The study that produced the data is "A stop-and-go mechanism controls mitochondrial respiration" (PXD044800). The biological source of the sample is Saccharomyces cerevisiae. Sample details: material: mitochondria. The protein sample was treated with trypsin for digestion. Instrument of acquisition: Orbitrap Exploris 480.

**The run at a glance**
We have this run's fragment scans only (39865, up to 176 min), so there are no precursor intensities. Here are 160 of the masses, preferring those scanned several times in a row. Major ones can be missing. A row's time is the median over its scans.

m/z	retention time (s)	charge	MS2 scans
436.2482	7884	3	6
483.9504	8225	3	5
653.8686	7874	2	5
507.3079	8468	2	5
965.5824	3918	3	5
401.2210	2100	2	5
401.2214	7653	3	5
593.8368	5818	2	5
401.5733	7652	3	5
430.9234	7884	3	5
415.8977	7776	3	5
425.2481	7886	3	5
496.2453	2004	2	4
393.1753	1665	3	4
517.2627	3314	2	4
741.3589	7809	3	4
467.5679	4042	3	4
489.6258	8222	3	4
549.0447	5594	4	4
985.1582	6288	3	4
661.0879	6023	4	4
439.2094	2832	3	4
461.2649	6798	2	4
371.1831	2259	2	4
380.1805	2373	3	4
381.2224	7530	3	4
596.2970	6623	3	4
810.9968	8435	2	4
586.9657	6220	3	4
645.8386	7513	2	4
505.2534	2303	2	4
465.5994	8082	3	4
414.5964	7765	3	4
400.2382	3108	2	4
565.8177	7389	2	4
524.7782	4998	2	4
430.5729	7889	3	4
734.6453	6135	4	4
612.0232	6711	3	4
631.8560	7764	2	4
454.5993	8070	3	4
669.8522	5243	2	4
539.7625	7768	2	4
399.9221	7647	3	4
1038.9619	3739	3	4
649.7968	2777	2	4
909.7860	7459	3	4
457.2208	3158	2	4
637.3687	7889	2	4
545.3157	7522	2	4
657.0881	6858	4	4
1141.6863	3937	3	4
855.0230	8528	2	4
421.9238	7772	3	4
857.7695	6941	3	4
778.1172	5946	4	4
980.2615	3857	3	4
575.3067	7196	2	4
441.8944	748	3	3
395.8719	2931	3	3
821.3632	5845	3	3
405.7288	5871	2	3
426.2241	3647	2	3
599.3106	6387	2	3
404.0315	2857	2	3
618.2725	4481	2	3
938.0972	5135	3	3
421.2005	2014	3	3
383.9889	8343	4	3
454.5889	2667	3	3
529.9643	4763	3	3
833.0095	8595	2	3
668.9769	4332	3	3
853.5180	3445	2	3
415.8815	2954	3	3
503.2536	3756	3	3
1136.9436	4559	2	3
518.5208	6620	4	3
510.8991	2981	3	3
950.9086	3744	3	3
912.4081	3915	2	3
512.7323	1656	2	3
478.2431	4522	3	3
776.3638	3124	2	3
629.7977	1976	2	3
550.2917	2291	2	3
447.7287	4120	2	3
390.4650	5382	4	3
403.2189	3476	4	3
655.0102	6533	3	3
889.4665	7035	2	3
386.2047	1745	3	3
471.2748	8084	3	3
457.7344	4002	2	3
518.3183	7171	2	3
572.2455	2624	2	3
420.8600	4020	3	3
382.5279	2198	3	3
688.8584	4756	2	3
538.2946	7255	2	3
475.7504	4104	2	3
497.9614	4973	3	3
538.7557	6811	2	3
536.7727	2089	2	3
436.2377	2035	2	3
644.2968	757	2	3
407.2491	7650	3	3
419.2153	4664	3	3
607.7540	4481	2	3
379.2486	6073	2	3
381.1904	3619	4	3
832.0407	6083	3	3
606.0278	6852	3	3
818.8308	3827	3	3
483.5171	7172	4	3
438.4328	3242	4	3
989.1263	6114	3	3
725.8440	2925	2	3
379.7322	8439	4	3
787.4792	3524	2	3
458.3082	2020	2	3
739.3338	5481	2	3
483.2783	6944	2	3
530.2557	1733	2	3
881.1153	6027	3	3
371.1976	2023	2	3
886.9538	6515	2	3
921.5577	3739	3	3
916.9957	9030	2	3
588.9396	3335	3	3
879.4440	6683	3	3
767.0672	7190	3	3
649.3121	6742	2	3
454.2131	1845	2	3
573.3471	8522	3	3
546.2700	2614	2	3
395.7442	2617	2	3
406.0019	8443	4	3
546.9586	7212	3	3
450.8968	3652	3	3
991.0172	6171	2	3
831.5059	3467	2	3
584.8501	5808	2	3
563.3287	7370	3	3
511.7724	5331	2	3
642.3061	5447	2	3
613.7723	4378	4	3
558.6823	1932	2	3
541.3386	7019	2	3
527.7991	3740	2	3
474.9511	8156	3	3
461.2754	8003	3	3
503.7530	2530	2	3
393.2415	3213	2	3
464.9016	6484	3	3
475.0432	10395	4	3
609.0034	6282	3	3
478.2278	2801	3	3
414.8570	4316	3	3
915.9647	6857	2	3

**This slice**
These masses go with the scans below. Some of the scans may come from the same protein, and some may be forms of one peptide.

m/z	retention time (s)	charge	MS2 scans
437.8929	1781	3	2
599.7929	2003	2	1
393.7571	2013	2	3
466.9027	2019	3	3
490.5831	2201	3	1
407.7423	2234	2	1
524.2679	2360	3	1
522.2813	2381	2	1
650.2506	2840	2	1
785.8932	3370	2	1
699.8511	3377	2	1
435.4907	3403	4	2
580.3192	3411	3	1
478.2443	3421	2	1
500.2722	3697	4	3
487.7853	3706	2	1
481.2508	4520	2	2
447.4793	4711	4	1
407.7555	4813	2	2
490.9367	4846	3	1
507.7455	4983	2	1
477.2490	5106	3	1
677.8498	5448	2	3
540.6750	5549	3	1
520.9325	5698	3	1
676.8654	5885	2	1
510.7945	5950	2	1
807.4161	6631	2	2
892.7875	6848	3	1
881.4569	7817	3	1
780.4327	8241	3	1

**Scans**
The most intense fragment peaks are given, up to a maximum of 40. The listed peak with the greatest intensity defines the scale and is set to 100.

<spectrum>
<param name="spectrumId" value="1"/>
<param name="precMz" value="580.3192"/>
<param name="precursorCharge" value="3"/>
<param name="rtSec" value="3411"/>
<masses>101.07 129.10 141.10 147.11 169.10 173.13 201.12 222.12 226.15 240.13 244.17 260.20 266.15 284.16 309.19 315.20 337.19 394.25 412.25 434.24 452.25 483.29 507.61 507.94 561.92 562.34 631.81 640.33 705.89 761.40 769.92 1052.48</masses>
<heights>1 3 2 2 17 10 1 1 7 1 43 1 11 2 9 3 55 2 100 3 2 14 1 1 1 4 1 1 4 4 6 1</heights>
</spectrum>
Call: SIQTNERPNPDKVLK
Estimated probability: 85%
Also possible: something unlisted (15%)
Protein: Probable 2-methylcitrate dehydratase (PDH1, Q12428)
Interpreted peaks:
101.07 Q immonium
129.10 y1-H2O
147.11 y1
173.13 a2
201.12 b2
260.20 y2
705.89 y12++
761.40 y13-NH3++
769.92 y13++

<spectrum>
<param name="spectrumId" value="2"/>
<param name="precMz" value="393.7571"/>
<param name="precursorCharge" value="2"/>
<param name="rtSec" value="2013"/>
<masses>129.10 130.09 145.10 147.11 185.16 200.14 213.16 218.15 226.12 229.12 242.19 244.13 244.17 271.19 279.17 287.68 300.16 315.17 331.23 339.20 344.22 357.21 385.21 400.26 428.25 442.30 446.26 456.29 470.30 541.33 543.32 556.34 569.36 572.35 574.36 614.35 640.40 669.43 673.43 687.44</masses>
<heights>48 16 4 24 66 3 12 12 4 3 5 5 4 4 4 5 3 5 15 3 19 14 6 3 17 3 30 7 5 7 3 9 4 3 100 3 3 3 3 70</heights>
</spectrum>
Call: VLKDIAK
Estimated probability: 99%
Protein: Probable 2-methylcitrate dehydratase (PDH1, Q12428)
Interpreted peaks:
129.10 y1-H2O
130.09 y1-NH3
147.11 y1
185.16 a2
200.14 y2-H2O
213.16 b2
218.15 y2
229.12 DI internal
242.19 LK internal
244.13 KD internal
279.17 y5-NH3++
287.68 y5++
300.16 DIA internal
331.23 y3
344.22 y6++
357.21 LKD internal
428.25 y4-H2O
446.26 y4
470.30 LKDI internal
556.34 y5-H2O
569.36 b5
574.36 y5
640.40 b6
669.43 y6-H2O
687.44 y6

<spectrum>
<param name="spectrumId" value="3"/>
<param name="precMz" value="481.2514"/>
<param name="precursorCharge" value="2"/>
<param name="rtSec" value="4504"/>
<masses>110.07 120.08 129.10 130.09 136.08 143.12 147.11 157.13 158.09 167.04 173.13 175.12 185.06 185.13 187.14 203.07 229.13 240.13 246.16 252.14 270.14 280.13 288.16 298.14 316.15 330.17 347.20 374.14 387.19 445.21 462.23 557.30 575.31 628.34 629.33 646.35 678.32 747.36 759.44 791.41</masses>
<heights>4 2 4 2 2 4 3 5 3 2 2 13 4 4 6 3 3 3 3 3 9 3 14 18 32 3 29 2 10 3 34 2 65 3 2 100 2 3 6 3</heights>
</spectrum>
Call: [+27.9949]-SSLALDTAR
Estimated probability: 85%
Also possible: something unlisted (15%)
Protein: Probable 2-methylcitrate dehydratase (PDH1, Q12428)
Interpreted peaks:
157.13 LA-CO internal
158.09 y1-NH3
175.12 y1
185.06 b2-H2O
185.13 LA internal
203.07 b2
229.13 y2-NH3
246.16 y2
288.16 a3
298.14 b3-H2O
316.15 b3
330.17 y3-NH3
347.20 y3
387.19 b4
445.21 y4-NH3
462.23 y4
557.30 y5-H2O
575.31 y5
628.34 y6-H2O
629.33 y6-NH3
646.35 y6
759.44 y7

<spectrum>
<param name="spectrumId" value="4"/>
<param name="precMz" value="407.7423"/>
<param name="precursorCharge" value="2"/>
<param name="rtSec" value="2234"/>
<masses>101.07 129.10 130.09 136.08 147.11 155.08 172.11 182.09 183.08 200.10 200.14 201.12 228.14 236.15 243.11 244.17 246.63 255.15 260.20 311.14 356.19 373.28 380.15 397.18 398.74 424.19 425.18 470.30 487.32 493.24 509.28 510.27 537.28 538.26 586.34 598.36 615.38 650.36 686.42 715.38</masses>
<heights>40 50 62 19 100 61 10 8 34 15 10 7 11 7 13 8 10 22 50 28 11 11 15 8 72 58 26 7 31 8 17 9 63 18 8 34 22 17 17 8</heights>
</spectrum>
Call: QAQNIIK
Estimated probability: 99%
Protein: Probable 2-methylcitrate dehydratase (PDH1, Q12428)
Interpreted peaks:
101.07 a1
129.10 y1-H2O
130.09 y1-NH3
147.11 y1
172.11 a2
182.09 b2-H2O
183.08 b2-NH3
200.10 b2
200.14 NI-CO internal
228.14 NI internal
243.11 QN internal
244.17 y4++
260.20 y2
311.14 b3-NH3
356.19 QNI internal
373.28 y3
398.74 precursor-H2O++
424.19 b4-H2O
425.18 b4-NH3
470.30 y4-NH3
487.32 y4
537.28 b5-H2O
538.26 b5-NH3
598.36 y5-NH3
615.38 y5
650.36 b6-H2O
686.42 y6

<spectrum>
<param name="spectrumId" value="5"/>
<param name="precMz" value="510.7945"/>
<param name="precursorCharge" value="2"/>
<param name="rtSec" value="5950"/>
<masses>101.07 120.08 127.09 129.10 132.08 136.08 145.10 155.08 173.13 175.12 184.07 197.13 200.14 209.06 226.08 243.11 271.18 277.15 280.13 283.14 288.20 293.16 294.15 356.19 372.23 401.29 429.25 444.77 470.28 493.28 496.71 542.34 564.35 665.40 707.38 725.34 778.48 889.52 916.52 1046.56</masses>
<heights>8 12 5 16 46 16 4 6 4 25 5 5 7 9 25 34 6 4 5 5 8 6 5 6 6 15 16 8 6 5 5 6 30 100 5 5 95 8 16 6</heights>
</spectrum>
Call: NQLTYLLR
Estimated probability: 99%
Protein: Mitochondrial aspartate-glutamate transporter AGC1 (AGC1, Q12482)
Interpreted peaks:
101.07 Q immonium
136.08 Y immonium
175.12 y1
226.08 b2-NH3
243.11 b2
271.18 y2-NH3
277.15 YL internal
288.20 y2
356.19 b3
401.29 y3
444.77 y7-H2O++
564.35 y4
665.40 y5
778.48 y6
889.52 y7-NH3

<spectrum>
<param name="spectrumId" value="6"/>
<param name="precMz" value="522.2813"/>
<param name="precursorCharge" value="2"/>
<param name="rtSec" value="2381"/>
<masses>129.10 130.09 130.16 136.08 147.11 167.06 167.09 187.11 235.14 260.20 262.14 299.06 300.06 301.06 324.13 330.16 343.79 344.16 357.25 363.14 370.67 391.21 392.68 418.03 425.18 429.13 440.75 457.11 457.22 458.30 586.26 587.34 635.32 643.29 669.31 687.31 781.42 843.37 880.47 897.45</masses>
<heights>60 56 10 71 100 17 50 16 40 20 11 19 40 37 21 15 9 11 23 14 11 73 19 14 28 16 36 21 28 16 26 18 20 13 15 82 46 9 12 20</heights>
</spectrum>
Call: YVH[+57.0215]ETPLK
Estimated probability: 90%
Protein: Probable 2-methylcitrate dehydratase (PDH1, Q12428)
Interpreted peaks:
129.10 y1-H2O
130.09 y1-NH3
136.08 Y immonium
147.11 y1
235.14 a2
260.20 y2
324.13 H[+57.0215]E internal
344.16 b5++
357.25 y3
391.21 y6++
392.68 b6++
425.18 H[+57.0215]ET internal
440.75 y7++
457.22 b3
458.30 y4
586.26 b4
587.34 y5
669.31 b5-H2O
687.31 b5
781.42 y6
897.45 b7

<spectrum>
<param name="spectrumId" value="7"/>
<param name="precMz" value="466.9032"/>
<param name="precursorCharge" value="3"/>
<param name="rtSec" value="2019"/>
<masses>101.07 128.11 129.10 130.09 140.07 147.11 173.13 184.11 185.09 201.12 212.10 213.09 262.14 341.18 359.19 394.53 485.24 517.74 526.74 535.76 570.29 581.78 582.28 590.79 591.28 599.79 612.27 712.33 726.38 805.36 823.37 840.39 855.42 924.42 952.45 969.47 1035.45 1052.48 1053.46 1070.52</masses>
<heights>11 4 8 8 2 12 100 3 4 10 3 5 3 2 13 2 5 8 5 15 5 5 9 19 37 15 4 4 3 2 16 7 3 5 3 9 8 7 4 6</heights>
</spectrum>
Relative to scan 1, this peptide measures about 340.25 Da lighter. The peaks in common include that scan's b2 and y1. Shifted by that mass, divided by the ion's charge: scan 1's y12++ to 535.76 (y9++ here), y13++ to 599.79 (y10++ here).
Call: SIQTNERPNPDK
Estimated probability: 99%
Protein: Probable 2-methylcitrate dehydratase (PDH1, Q12428)
Interpreted peaks:
101.07 Q immonium
129.10 y1-H2O
130.09 y1-NH3
147.11 y1
173.13 a2
184.11 PN-CO internal
185.09 PD-CO internal
201.12 b2
212.10 PN internal
213.09 PD internal
262.14 y2
341.18 y3-H2O
359.19 y3
485.24 y8++
535.76 y9++
570.29 y5
590.79 y10-H2O++
591.28 y10-NH3++
599.79 y10++
855.42 y7
952.45 y8-NH3
969.47 y8
1070.52 y9

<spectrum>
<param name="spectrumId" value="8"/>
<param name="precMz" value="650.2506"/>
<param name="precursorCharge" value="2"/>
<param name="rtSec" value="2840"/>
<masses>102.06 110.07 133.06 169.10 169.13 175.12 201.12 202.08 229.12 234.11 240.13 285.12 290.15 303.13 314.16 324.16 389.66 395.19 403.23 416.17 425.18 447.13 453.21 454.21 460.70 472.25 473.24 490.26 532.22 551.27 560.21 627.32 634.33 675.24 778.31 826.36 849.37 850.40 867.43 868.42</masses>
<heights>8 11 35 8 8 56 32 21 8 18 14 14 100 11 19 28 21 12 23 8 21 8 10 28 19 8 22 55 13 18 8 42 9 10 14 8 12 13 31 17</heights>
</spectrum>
Call: unknown

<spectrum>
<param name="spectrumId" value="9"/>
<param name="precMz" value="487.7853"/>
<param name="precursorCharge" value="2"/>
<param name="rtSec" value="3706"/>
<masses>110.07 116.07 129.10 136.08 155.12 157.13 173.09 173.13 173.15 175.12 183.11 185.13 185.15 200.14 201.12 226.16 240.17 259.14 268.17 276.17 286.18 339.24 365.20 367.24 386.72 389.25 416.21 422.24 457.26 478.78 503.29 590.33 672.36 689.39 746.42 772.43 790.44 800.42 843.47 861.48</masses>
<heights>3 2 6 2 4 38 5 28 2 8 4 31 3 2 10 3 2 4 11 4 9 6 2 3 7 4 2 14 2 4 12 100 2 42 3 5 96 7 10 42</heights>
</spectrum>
Call: LATVSNLTR
Estimated probability: 99%
Protein: Aconitate hydratase, mitochondrial (ACO1, P19414)
Interpreted peaks:
157.13 a2
173.09 AT internal
173.13 TV-CO internal
175.12 y1
183.11 TV-H2O internal
185.13 b2
201.12 TV internal
259.14 y2-NH3
268.17 b3-H2O
276.17 y2
286.18 b3
367.24 b4-H2O
386.72 y7-H2O++
389.25 y3
416.21 SNLT internal
422.24 y8-H2O++
478.78 precursor-H2O++
503.29 y4
590.33 y5
672.36 y6-NH3
689.39 y6
772.43 y7-H2O
790.44 y7
843.47 y8-H2O
861.48 y8

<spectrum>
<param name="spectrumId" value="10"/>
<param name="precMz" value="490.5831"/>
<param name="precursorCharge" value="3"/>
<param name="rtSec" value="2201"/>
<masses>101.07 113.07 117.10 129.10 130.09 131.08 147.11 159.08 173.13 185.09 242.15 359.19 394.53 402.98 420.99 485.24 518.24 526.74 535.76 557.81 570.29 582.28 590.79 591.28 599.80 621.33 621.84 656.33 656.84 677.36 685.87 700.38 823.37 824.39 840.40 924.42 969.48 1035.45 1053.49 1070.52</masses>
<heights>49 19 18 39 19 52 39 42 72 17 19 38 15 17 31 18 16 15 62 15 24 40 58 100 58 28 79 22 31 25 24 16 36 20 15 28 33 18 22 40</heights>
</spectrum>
Against scan 7, this peptide measures about 71.04 Da heavier. Shared peaks include scan 7's y1, y3, y5, y8, y8++, y9, y9++ and y10++.
Call: ASIQTNERPNPDK
Estimated probability: 99%
Protein: Probable 2-methylcitrate dehydratase (PDH1, Q12428)
Interpreted peaks:
101.07 Q immonium
129.10 y1-H2O
130.09 y1-NH3
131.08 a2
147.11 y1
159.08 b2
242.15 IQ internal
359.19 y3
485.24 y8++
535.76 y9++
570.29 y5
590.79 y10-H2O++
591.28 y10-NH3++
599.80 y10++
656.33 y11++
656.84 y11++ iso1
969.48 y8
1053.49 y9-NH3
1070.52 y9

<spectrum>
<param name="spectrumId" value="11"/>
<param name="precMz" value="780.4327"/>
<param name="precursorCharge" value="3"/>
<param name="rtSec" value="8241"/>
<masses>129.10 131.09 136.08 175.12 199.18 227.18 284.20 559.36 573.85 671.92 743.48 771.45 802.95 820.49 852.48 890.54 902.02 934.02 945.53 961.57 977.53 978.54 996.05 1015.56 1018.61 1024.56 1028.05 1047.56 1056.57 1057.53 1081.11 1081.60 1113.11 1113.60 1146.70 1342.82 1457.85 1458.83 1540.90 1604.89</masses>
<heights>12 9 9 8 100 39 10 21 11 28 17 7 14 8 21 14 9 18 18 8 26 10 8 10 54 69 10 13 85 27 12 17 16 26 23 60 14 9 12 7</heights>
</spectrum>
Call: ILGTSYVM[+15.9949]DPVKGAFAIGTLIR via the M+1 peak
Estimated probability: 99%
Protein: Probable 2-methylcitrate dehydratase (PDH1, Q12428)
Interpreted peaks:
136.08 Y immonium
175.12 y1
199.18 a2
227.18 b2
284.20 b3
559.36 y5
573.85 y11++
671.92 y13++
743.48 y7
802.95 y15++
852.48 y16++
890.54 y8
934.02 y17++
945.53 y18-CH4SO++
961.57 y9
977.53 y18++
996.05 y19-CH4SO++
1018.61 y10
1024.56 y20-CH4SO++
1028.05 y19++
1047.56 y20-H2O++
1056.57 y20++
1081.11 y21-CH4SO++
1113.11 y21++
1113.60 y21++ iso1
1146.70 y11
1342.82 y13
1457.85 y14
1540.90 y15-CH4SO
1604.89 y15

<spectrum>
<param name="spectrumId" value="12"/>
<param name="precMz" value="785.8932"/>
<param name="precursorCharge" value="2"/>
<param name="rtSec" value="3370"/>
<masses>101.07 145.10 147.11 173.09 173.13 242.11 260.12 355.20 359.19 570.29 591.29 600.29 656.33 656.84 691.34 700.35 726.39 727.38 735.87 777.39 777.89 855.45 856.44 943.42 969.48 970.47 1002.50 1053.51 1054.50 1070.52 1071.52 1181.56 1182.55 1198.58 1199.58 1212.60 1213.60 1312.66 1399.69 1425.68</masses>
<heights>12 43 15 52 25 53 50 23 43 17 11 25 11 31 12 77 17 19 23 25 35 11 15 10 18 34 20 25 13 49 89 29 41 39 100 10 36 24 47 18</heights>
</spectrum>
Against scan 10, the neutral mass is about 101.04 Da heavier. Recurring here: that scan's y1, y3, y5, y8, y9 and y11++. Shifted by that mass: that scan's b2 to 260.12 (b3 here).
Call: TASIQTNERPNPDK
Estimated probability: 99%
Protein: Probable 2-methylcitrate dehydratase (PDH1, Q12428)
Interpreted peaks:
101.07 Q immonium
145.10 a2
147.11 y1
173.09 b2
242.11 b3-H2O
260.12 b3
355.20 b4-H2O
359.19 y3
570.29 y5
656.33 y11++
691.34 y12-NH3++
726.39 y6
777.39 precursor-NH3++
777.89 precursor-NH3++ iso1
969.48 y8
1070.52 y9
1181.56 y10-NH3
1182.55 y10-NH3 iso1
1198.58 y10
1212.60 b11

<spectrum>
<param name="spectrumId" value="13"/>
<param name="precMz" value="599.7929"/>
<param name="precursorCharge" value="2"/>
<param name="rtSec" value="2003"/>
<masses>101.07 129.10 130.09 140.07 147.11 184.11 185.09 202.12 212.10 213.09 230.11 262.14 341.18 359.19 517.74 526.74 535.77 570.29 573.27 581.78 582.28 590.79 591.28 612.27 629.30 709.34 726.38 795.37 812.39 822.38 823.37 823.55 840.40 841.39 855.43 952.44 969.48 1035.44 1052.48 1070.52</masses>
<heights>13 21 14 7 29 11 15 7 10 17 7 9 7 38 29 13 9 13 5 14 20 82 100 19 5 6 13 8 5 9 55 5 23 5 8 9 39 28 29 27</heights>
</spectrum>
Compared with scan 7, this peptide measures about 200.12 Da lighter. The peaks in common include scan 7's y1, y2, y3, y5, y7, y8, y9 and y9++.
Call: QTNERPNPDK
Estimated probability: 99%
Protein: Probable 2-methylcitrate dehydratase (PDH1, Q12428)
Interpreted peaks:
101.07 a1
129.10 y1-H2O
130.09 y1-NH3
147.11 y1
202.12 a2
212.10 b2-H2O
213.09 b2-NH3
230.11 b2
262.14 y2
341.18 y3-H2O
359.19 y3
517.74 b9-H2O++
526.74 b9++
535.77 y9++
570.29 y5
590.79 precursor-H2O++
591.28 precursor-NH3++
612.27 b5-NH3
629.30 b5
822.38 b7-H2O
823.37 b7-NH3
840.40 b7
855.43 y7
952.44 y8-NH3
969.48 y8
1035.44 b9-NH3
1052.48 b9
1070.52 y9

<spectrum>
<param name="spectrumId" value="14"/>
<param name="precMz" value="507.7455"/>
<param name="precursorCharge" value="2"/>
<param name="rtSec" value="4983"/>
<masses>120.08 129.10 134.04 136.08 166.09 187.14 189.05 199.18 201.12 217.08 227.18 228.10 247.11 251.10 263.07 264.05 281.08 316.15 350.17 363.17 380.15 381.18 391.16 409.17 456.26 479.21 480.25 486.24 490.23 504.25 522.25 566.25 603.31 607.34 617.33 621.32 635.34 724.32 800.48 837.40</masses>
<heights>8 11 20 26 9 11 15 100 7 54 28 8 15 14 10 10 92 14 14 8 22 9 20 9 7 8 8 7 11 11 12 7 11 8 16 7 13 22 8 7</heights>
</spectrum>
Call: ILGTSYVM[+15.9949]D
Estimated probability: 99%
Protein: Probable 2-methylcitrate dehydratase (PDH1, Q12428)
Interpreted peaks:
134.04 y1
136.08 Y immonium
199.18 a2
217.08 y2-CH4SO
227.18 b2
247.11 VM[+15.9949] internal
251.10 SY internal
263.07 y2-H2O
281.08 y2
316.15 y3-CH4SO
350.17 SYV internal
380.15 y3
409.17 GTSY internal
566.25 y5-CH4SO
607.34 a6
617.33 b6-H2O
635.34 b6
724.32 y7-CH4SO
837.40 y8-CH4SO

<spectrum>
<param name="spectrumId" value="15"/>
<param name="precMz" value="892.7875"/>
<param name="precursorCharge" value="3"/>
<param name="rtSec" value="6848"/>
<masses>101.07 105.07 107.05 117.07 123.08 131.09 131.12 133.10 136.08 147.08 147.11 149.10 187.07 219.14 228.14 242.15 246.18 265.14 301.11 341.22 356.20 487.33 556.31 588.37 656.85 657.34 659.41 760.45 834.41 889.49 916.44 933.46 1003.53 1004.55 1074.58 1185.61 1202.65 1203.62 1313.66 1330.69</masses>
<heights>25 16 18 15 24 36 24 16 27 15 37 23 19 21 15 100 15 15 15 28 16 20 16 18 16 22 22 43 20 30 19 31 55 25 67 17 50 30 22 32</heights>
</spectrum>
Call: LQVQSDYVGENIQQANETATQIVK
Estimated probability: 99%
Protein: Mitochondrial aspartate-glutamate transporter AGC1 (AGC1, Q12482)
Interpreted peaks:
101.07 Q immonium
136.08 Y immonium
147.11 y1
187.07 GE internal
228.14 QV internal
242.15 b2
246.18 y2
301.11 GEN internal
341.22 b3
487.33 y4
556.31 b5
588.37 y5
656.85 y12-H2O++
657.34 y12-NH3++
659.41 y6
760.45 y7
834.41 b7
889.49 y8
916.44 b8-NH3
933.46 b8
1003.53 y9
1074.58 y10
1185.61 y11-NH3
1202.65 y11
1313.66 y12-NH3
1330.69 y12

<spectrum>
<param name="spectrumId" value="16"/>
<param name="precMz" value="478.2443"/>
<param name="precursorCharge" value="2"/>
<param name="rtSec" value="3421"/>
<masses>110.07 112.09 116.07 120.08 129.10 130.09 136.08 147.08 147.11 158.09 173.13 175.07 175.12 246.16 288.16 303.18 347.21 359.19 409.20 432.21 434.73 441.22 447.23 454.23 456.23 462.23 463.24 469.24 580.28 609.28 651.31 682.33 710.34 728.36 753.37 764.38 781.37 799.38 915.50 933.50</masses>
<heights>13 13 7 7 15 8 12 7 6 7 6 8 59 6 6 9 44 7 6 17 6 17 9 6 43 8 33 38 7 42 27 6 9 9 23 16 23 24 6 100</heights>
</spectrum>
Compared with scan 3, the neutral mass is about 6.01 Da lighter. The peaks in common include scan 3's y1, y2 and y3.
Call: SSLALDTAR, carrying a sodium ion in place of a proton (+21.982 Da) at an undetermined site
Estimated probability: 90%
Protein: Probable 2-methylcitrate dehydratase (PDH1, Q12428)
Interpreted peaks:
112.09 R-NH3 immonium
147.08 a2
158.09 y1-NH3
175.07 b2
175.12 y1
246.16 y2
288.16 b3
347.21 y3
359.19 b4
434.73 y8++
469.24 precursor-H2O++
580.28 y5-NH3
609.28 b6
651.31 y6-NH3
710.34 b7
764.38 y7-NH3
781.37 b8

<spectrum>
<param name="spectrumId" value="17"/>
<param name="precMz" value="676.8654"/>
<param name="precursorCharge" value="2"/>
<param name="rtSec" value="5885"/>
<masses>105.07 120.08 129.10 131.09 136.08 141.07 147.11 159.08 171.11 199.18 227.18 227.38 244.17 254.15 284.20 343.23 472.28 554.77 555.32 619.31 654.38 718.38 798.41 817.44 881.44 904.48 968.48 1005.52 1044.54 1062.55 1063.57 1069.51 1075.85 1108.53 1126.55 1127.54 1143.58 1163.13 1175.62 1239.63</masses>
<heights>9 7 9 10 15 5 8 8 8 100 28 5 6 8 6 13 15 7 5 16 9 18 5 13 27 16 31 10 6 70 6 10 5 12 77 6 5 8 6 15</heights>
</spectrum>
Call: none found

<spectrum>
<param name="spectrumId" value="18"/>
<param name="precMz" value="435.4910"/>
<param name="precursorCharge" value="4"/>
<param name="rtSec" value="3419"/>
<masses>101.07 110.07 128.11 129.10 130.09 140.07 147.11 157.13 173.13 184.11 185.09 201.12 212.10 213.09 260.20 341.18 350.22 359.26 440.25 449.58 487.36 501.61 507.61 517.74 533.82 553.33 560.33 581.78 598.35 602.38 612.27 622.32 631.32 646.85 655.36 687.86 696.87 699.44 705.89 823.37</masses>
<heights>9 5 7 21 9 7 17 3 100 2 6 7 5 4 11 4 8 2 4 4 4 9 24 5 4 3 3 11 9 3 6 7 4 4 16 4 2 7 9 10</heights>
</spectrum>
The same neutral mass as scan 1, in a different charge state and at about the same time. Shared peaks include scan 1's b2, y1, y2 and y12++.
Call: SIQTNERPNPDKVLK
Estimated probability: 99%
Protein: Probable 2-methylcitrate dehydratase (PDH1, Q12428)
Interpreted peaks:
101.07 Q immonium
129.10 y1-H2O
130.09 y1-NH3
147.11 y1
173.13 a2
184.11 PN-CO internal
185.09 PD-CO internal
201.12 b2
212.10 PN internal
213.09 PD internal
260.20 y2
341.18 PDK internal
350.22 y6++
359.26 y3
440.25 PDKV internal
487.36 y4
533.82 y9++
553.33 PDKVL internal
598.35 y10++
602.38 y5
646.85 y11-NH3++
655.36 y11++
699.44 y6
705.89 y12++

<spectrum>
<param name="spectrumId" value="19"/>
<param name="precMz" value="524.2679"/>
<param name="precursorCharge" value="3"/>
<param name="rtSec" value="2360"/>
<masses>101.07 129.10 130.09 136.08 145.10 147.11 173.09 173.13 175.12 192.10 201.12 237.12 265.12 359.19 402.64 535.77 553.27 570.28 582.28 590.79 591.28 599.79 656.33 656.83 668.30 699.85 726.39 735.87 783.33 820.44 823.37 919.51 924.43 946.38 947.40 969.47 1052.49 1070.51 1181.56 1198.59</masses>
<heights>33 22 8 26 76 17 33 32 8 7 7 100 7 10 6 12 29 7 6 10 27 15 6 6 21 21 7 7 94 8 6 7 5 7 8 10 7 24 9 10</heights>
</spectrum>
Same neutral mass as scan 12, at another charge, but 17 min earlier. Recurring here: scan 12's y1, y3, y5, y6, y8, y9, y10 and y11++.
Call: TASIQTNERPNPDK
Estimated probability: 99%
Protein: Probable 2-methylcitrate dehydratase (PDH1, Q12428)
Interpreted peaks:
101.07 Q immonium
129.10 y1-H2O
130.09 y1-NH3
145.10 a2
147.11 y1
173.09 b2
173.13 SI-CO internal
201.12 SI internal
237.12 y4++
359.19 y3
535.77 y9++
570.28 y5
590.79 y10-H2O++
591.28 y10-NH3++
599.79 y10++
656.33 y11++
656.83 y11++ iso1
699.85 y12++
726.39 y6
969.47 y8
1070.51 y9
1181.56 y10-NH3
1198.59 y10

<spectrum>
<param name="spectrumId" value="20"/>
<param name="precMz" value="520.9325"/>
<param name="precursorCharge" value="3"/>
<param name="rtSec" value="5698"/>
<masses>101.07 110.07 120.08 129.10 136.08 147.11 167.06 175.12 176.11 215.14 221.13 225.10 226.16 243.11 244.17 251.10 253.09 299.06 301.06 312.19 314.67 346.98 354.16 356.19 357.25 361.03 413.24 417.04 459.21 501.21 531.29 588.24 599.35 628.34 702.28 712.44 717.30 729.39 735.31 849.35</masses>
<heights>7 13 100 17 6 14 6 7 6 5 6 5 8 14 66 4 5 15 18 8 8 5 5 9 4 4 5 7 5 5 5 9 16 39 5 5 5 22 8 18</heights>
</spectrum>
Call: FTDHSFNLNQIPK
Estimated probability: 99%
Protein: Mitochondrial aspartate-glutamate transporter AGC1 (AGC1, Q12482)
Interpreted peaks:
101.07 Q immonium
110.07 H immonium
120.08 F immonium
129.10 y1-H2O
147.11 y1
221.13 a2
225.10 HS internal
226.16 y2-H2O
243.11 NQ internal
244.17 y2
251.10 b4++
253.09 DH internal
356.19 LNQ internal
357.25 y3
501.21 b4
588.24 b5
599.35 y5
712.44 y6
717.30 b6-H2O
735.31 b6
849.35 b7

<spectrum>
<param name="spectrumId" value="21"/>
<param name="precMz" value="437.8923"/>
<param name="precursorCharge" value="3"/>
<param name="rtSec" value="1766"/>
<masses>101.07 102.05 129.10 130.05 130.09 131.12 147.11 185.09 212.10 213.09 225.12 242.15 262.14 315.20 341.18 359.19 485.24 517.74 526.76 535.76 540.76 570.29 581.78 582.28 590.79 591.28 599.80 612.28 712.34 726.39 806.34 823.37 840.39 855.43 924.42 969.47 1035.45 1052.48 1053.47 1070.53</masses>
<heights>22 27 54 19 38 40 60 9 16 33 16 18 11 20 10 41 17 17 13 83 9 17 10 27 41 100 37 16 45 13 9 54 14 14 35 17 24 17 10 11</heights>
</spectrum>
Relative to scan 7, the neutral mass is about 87.03 Da lighter. Recurring here: scan 7's y3, y5, y7, y8, y8++, y9, y9++ and y10++.
Call: IQTNERPNPDK
Estimated probability: 99%
Protein: Probable 2-methylcitrate dehydratase (PDH1, Q12428)
Interpreted peaks:
101.07 Q immonium
102.05 E immonium
129.10 y1-H2O
130.09 y1-NH3
147.11 y1
185.09 PD-CO internal
212.10 PN internal
213.09 PD internal
225.12 b2-NH3
242.15 b2
262.14 y2
315.20 a3
341.18 y3-H2O
359.19 y3
485.24 y8++
526.76 y9-H2O++
535.76 y9++
570.29 y5
590.79 y10-H2O++
591.28 y10-NH3++
599.80 y10++
726.39 y6
855.43 y7
969.47 y8
1070.53 y9

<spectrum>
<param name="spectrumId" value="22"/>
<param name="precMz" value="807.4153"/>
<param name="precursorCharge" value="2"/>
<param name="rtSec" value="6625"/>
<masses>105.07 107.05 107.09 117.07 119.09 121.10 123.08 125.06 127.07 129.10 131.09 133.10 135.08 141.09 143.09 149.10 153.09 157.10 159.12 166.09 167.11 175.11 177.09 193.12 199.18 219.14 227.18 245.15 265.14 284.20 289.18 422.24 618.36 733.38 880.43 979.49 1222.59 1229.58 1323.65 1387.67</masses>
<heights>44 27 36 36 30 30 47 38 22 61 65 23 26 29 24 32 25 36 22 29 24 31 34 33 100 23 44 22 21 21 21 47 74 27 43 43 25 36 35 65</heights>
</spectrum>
Relative to scan 14, the neutral mass is about 599.34 Da heavier. Shared peaks include scan 14's b2. Moved by the same mass: scan 14's y1 to 733.38 (y7 here), y2 to 880.43 (y8 here), y3 to 979.49 (y9 here).
Call: ILGTSYVM[+15.9949]DPVKGAF
Estimated probability: 99%
Protein: Probable 2-methylcitrate dehydratase (PDH1, Q12428)
Interpreted peaks:
166.09 y1
199.18 a2
227.18 b2
284.20 b3
422.24 y4
618.36 y6
733.38 y7
880.43 y8
979.49 y9
1229.58 y11
1323.65 y13-CH4SO

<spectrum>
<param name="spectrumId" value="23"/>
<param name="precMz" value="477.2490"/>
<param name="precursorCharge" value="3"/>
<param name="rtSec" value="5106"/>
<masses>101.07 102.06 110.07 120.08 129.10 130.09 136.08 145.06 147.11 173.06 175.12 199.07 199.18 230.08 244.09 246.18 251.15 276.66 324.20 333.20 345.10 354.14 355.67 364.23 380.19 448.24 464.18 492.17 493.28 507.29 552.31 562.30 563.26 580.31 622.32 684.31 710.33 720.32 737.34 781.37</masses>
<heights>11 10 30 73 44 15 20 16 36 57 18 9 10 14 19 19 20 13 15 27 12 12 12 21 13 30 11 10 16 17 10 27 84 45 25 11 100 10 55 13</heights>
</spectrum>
Call: LLHESIDDNFVK
Estimated probability: 99%
Protein: Mitochondrial aspartate-glutamate transporter AGC1 (AGC1, Q12482)
Interpreted peaks:
102.06 E immonium
110.07 H immonium
120.08 F immonium
129.10 y1-H2O
130.09 y1-NH3
147.11 y1
199.18 a2
246.18 y2
345.10 DDN internal
354.14 HES internal
364.23 b3
380.19 LHE internal
492.17 DDNF internal
493.28 b4
507.29 y4
552.31 a5
562.30 b5-H2O
580.31 b5
622.32 y5
720.32 y6-NH3
737.34 y6

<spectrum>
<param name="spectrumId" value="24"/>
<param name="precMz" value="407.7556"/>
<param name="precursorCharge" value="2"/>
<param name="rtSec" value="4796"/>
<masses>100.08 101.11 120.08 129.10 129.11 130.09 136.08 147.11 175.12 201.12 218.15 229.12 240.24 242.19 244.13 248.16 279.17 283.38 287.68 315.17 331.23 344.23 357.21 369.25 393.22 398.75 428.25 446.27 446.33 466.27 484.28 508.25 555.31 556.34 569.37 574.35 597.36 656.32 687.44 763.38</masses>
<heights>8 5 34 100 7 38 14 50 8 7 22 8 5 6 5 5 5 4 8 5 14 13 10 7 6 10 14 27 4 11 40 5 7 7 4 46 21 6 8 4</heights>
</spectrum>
Relative to scan 2, this peptide measures about 28.00 Da heavier. Shared peaks include scan 2's y1, y2, y3, y4, y5, y5++, y6 and y6++. Shifted by that mass: that scan's b5 to 597.36.
Call: [+27.9949]-VLKDIAK
Estimated probability: 90%
Protein: Probable 2-methylcitrate dehydratase (PDH1, Q12428)
Interpreted peaks:
100.08 a1
101.11 K immonium
129.10 y1-H2O
130.09 y1-NH3
147.11 y1
201.12 y2-NH3
218.15 y2
229.12 DI internal
242.19 LK internal
244.13 KD internal
279.17 y5-NH3++
287.68 y5++
331.23 y3
344.23 y6++
357.21 LKD internal
369.25 b3
398.75 precursor-H2O++
428.25 y4-H2O
446.27 y4
466.27 b4-H2O
484.28 b4
556.34 y5-H2O
569.37 a5
574.35 y5
597.36 b5
687.44 y6

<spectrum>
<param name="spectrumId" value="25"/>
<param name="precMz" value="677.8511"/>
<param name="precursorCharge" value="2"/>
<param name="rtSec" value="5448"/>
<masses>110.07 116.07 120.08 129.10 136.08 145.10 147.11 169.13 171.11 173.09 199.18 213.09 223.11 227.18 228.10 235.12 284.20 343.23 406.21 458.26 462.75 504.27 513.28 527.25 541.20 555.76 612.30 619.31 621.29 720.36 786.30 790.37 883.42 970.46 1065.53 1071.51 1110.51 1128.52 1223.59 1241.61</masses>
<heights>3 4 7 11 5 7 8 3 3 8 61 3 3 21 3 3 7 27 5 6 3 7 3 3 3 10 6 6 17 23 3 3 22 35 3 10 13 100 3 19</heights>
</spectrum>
Against scan 22, this peptide measures about 259.13 Da lighter. Recurring here: that scan's b2 and b3. Shifted by that mass: scan 22's y8 to 621.29 (y5 here), y9 to 720.36 (y6 here), y11 to 970.46 (y8 here).
Call: ILGTSYVM[+31.9898]DPVK
Estimated probability: 90%
Protein: Probable 2-methylcitrate dehydratase (PDH1, Q12428)
Interpreted peaks:
129.10 y1-H2O
136.08 Y immonium
147.11 y1
171.11 LG internal
199.18 a2
213.09 DP internal
227.18 b2
284.20 b3
343.23 y3
458.26 y4
527.25 y9-H2O++
541.20 YVM[+31.9898]D internal
555.76 y10-H2O++
612.30 y11-H2O++
621.29 y5
720.36 y6
883.42 y7
970.46 y8
1071.51 y9
1110.51 y10-H2O
1128.52 y10
1223.59 y11-H2O
1241.61 y11

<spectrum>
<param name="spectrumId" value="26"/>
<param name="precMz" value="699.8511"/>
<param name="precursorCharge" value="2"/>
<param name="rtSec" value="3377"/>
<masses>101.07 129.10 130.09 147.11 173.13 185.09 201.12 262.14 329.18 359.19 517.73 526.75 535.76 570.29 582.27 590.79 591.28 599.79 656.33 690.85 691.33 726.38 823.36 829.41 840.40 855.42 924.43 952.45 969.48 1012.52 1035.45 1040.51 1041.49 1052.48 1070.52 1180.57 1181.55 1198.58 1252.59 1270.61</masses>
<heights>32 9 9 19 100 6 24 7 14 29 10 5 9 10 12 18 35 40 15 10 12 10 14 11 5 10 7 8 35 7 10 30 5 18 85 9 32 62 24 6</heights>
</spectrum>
The same neutral mass as scan 7, at another charge, but 23 min later. Recurring here: that scan's y2, y3, y5, y7, y8, y9, y9++ and y10++.
Call: SIQTNERPNPDK
Estimated probability: 99%
Protein: Probable 2-methylcitrate dehydratase (PDH1, Q12428)
Interpreted peaks:
101.07 Q immonium
129.10 y1-H2O
130.09 y1-NH3
147.11 y1
173.13 a2
201.12 b2
262.14 y2
329.18 b3
359.19 y3
526.75 y9-H2O++
535.76 y9++
570.29 y5
590.79 y10-H2O++
591.28 y10-NH3++
599.79 y10++
656.33 y11++
690.85 precursor-H2O++
691.33 precursor-NH3++
726.38 y6
829.41 b7
855.42 y7
952.45 y8-NH3
969.48 y8
1012.52 a9
1040.51 b9
1070.52 y9
1180.57 y10-H2O
1181.55 y10-NH3
1198.58 y10
1252.59 b11

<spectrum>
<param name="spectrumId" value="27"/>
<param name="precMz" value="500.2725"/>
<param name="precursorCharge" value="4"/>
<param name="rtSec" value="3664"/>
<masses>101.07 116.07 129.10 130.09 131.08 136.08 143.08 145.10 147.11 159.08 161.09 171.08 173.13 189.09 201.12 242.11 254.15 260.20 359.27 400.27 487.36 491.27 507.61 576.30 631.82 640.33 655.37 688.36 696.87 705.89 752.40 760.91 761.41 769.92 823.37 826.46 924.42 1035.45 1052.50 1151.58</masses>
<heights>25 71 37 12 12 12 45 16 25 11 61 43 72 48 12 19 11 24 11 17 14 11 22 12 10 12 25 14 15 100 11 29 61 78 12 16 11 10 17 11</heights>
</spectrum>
Relative to scan 1, the neutral mass is about 259.13 Da heavier. Shared peaks include that scan's y1, y2, y12++ and y13++.
Call: STASIQTNERPNPDKVLK
Estimated probability: 99%
Protein: Probable 2-methylcitrate dehydratase (PDH1, Q12428)
Interpreted peaks:
101.07 Q immonium
129.10 y1-H2O
130.09 y1-NH3
131.08 AS-CO internal
147.11 y1
159.08 AS internal
161.09 a2
171.08 b2-H2O
173.13 SI-CO internal
189.09 b2
201.12 SI internal
242.11 b3-H2O
260.20 y2
359.27 y3
487.36 y4
655.37 y11++
705.89 y12++
760.91 y13-H2O++
761.41 y13-NH3++
769.92 y13++
826.46 y14++

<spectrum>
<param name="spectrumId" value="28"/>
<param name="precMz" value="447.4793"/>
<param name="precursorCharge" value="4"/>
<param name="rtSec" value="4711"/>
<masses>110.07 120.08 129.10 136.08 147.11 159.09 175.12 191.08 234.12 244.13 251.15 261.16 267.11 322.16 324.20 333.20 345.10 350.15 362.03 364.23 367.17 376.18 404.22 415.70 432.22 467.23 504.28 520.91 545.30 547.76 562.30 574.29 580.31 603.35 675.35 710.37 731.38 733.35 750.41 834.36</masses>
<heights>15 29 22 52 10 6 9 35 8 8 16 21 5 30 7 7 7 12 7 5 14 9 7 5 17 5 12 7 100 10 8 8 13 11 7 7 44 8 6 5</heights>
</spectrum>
Relative to scan 23, the neutral mass is about 357.16 Da heavier. The peaks in common include scan 23's b3, b5 and y1. Moved by the same mass: scan 23's y2 to 603.35 (y5 here).
Call: LLHESIDDNFVKDNK
Estimated probability: 99%
Protein: Mitochondrial aspartate-glutamate transporter AGC1 (AGC1, Q12482)
Interpreted peaks:
110.07 H immonium
120.08 F immonium
129.10 y1-H2O
147.11 y1
244.13 y2-NH3
261.16 y2
345.10 DDN internal
364.23 b3
376.18 y3
432.22 y11+++
467.23 LHES internal
504.28 y4
520.91 y13+++
547.76 y9++
562.30 b5-H2O
580.31 b5
603.35 y5
750.41 y6

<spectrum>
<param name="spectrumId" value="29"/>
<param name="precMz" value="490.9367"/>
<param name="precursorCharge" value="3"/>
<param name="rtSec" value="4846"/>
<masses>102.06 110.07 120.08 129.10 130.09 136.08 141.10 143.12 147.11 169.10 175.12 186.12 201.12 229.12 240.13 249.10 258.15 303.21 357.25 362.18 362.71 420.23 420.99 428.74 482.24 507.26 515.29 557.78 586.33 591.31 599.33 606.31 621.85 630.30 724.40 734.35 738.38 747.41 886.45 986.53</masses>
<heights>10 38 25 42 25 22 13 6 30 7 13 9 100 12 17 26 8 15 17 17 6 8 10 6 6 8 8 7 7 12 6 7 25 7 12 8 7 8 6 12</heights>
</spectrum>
Against scan 6, this peptide measures about 427.24 Da heavier. Recurring here: that scan's y1 and y3. Shifted by that mass, divided by the ion's charge: that scan's b5++ to 557.78 (b9++ here), b6++ to 606.31 (b10++ here).
Call: DIAK[+57.0215]YVHETPLK
Estimated probability: 75%
Also possible: something unlisted (25%)
Protein: Probable 2-methylcitrate dehydratase (PDH1, Q12428), if the peptide is right
Interpreted peaks:
102.06 E immonium
110.07 H immonium
129.10 y1-H2O
130.09 y1-NH3
136.08 Y immonium
147.11 y1
201.12 a2
229.12 b2
357.25 y3
362.71 y6++
420.23 AK[+57.0215]Y internal
507.26 b8++
557.78 b9++
586.33 y9++
606.31 b10++
621.85 y10++
724.40 y6
747.41 b6
986.53 y8

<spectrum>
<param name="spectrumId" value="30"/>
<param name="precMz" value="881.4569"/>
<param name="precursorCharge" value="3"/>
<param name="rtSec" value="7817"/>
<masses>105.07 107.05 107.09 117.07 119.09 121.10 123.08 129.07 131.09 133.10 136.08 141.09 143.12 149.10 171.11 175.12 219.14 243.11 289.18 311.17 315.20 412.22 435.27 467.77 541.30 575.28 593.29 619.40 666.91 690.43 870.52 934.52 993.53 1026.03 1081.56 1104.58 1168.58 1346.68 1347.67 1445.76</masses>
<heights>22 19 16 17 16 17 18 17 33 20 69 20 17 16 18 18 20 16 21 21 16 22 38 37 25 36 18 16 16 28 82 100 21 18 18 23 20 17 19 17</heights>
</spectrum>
Call: GLYSATPSISGVVNQSM[+15.9949]PM[+15.9949]AAIFLR
Estimated probability: 90%
Protein: Uncharacterized protein YPR063C (YPR063C, Q12160)
Interpreted peaks:
136.08 Y immonium
143.12 a2
171.11 b2
175.12 y1
243.11 NQ internal
435.27 y3
467.77 y8++
541.30 PSISGV internal
575.28 b6-H2O
593.29 b6
619.40 y5
690.43 y6
870.52 y8-CH4SO
934.52 y8
1081.56 y9
1104.58 y10-CH4SO
1168.58 y10
1346.68 b14
1445.76 y13-CH4SO

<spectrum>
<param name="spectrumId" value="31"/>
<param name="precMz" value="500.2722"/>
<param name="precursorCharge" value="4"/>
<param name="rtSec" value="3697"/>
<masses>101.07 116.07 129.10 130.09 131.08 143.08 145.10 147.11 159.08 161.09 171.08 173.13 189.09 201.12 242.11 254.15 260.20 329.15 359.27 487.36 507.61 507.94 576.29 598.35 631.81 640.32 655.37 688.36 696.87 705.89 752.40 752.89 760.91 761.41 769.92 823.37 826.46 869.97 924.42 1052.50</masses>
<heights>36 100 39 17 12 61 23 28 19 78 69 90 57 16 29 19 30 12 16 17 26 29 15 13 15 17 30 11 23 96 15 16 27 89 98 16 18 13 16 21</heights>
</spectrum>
The same precursor as scan 27. Recurring here: that scan's y1, y2, y3, y4, y11++, y12++, y13++ and y14++.
Call: STASIQTNERPNPDKVLK
Estimated probability: 99%
Protein: Probable 2-methylcitrate dehydratase (PDH1, Q12428)
Interpreted peaks:
101.07 Q immonium
129.10 y1-H2O
130.09 y1-NH3
131.08 AS-CO internal
147.11 y1
159.08 AS internal
161.09 a2
171.08 b2-H2O
173.13 SI-CO internal
189.09 b2
201.12 SI internal
242.11 b3-H2O
260.20 y2
329.15 b4-H2O
359.27 y3
487.36 y4
598.35 y10++
655.37 y11++
705.89 y12++
760.91 y13-H2O++
761.41 y13-NH3++
769.92 y13++
826.46 y14++
869.97 y15++

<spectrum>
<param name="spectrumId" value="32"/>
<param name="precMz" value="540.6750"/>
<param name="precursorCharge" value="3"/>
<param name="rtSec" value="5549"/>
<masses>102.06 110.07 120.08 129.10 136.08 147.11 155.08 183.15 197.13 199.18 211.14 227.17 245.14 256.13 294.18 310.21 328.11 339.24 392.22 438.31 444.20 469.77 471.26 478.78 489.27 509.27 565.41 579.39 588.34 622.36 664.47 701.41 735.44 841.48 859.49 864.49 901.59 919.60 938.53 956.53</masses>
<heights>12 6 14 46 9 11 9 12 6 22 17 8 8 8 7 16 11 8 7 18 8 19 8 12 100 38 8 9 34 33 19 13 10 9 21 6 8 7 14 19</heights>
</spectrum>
Call: IIKPIVPGTIVPSGTK
Estimated probability: 99%
Protein: Probable 2-methylcitrate dehydratase (PDH1, Q12428)
Interpreted peaks:
129.10 y1-H2O
147.11 y1
155.08 PG internal
183.15 PI-CO internal
197.13 VP internal
199.18 a2
211.14 PI internal
227.17 b2
245.14 y5++
256.13 PGT internal
310.21 PIV internal
339.24 IKP internal
392.22 y4
438.31 KPIV internal
469.77 y10-H2O++
471.26 y5-H2O
478.78 y10++
489.27 y5
565.41 b5
588.34 y6
664.47 b6
701.41 y7
841.48 y9-H2O
859.49 y9
901.59 b9-H2O
919.60 b9
938.53 y10-H2O
956.53 y10

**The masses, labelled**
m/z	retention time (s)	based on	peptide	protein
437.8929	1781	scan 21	IQTNERPNPDK	PDH1
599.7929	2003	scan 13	QTNERPNPDK	PDH1
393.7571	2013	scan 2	VLKDIAK	PDH1
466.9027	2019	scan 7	SIQTNERPNPDK	PDH1
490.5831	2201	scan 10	ASIQTNERPNPDK	PDH1
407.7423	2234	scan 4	QAQNIIK	PDH1
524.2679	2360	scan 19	TASIQTNERPNPDK	PDH1
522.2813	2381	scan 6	YVH[+57.0215]ETPLK	PDH1
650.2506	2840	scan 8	unknown	-
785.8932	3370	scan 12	TASIQTNERPNPDK	PDH1
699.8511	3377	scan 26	SIQTNERPNPDK	PDH1
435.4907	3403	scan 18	SIQTNERPNPDKVLK	PDH1
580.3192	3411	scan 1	SIQTNERPNPDKVLK	PDH1
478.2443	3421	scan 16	SSLALDTAR and a sodium ion in place of a proton (+21.982 Da), position not fixed by the fragments	PDH1
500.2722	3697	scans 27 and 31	STASIQTNERPNPDKVLK	PDH1
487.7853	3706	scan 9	LATVSNLTR	ACO1
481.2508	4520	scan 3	[+27.9949]-SSLALDTAR	PDH1
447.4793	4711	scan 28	LLHESIDDNFVKDNK	AGC1
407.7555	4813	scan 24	[+27.9949]-VLKDIAK	PDH1
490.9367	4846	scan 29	DIAK[+57.0215]YVHETPLK (uncertain)	PDH1, if the peptide is right
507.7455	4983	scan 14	ILGTSYVM[+15.9949]D	PDH1
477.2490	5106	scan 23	LLHESIDDNFVK	AGC1
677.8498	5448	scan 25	ILGTSYVM[+31.9898]DPVK	PDH1
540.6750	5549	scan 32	IIKPIVPGTIVPSGTK	PDH1
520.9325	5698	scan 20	FTDHSFNLNQIPK	AGC1
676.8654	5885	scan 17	unknown	-
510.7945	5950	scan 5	NQLTYLLR	AGC1
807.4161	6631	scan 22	ILGTSYVM[+15.9949]DPVKGAF	PDH1
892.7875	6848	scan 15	LQVQSDYVGENIQQANETATQIVK	AGC1
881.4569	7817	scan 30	GLYSATPSISGVVNQSM[+15.9949]PM[+15.9949]AAIFLR	YPR063C
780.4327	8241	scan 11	ILGTSYVM[+15.9949]DPVKGAFAIGTLIR via the M+1 peak	PDH1

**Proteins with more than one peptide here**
- Scans 1, 2, 3, 4, 6, 7, 10, 11, 12, 13, 14, 16, 18, 19, 21, 22, 24, 25, 26, 27, 31 and 32: 16 peptides of Probable 2-methylcitrate dehydratase (PDH1, Q12428). These scans cover residues 25-63 and 81-122 of its 516 residues. Scan 29 may belong here too.
- Scans 5, 15, 20, 23 and 28: 5 peptides of Mitochondrial aspartate-glutamate transporter AGC1 (AGC1, Q12482). These scans cover residues 86-98, 200-214, 278-285 and 652-675 of its 902 residues.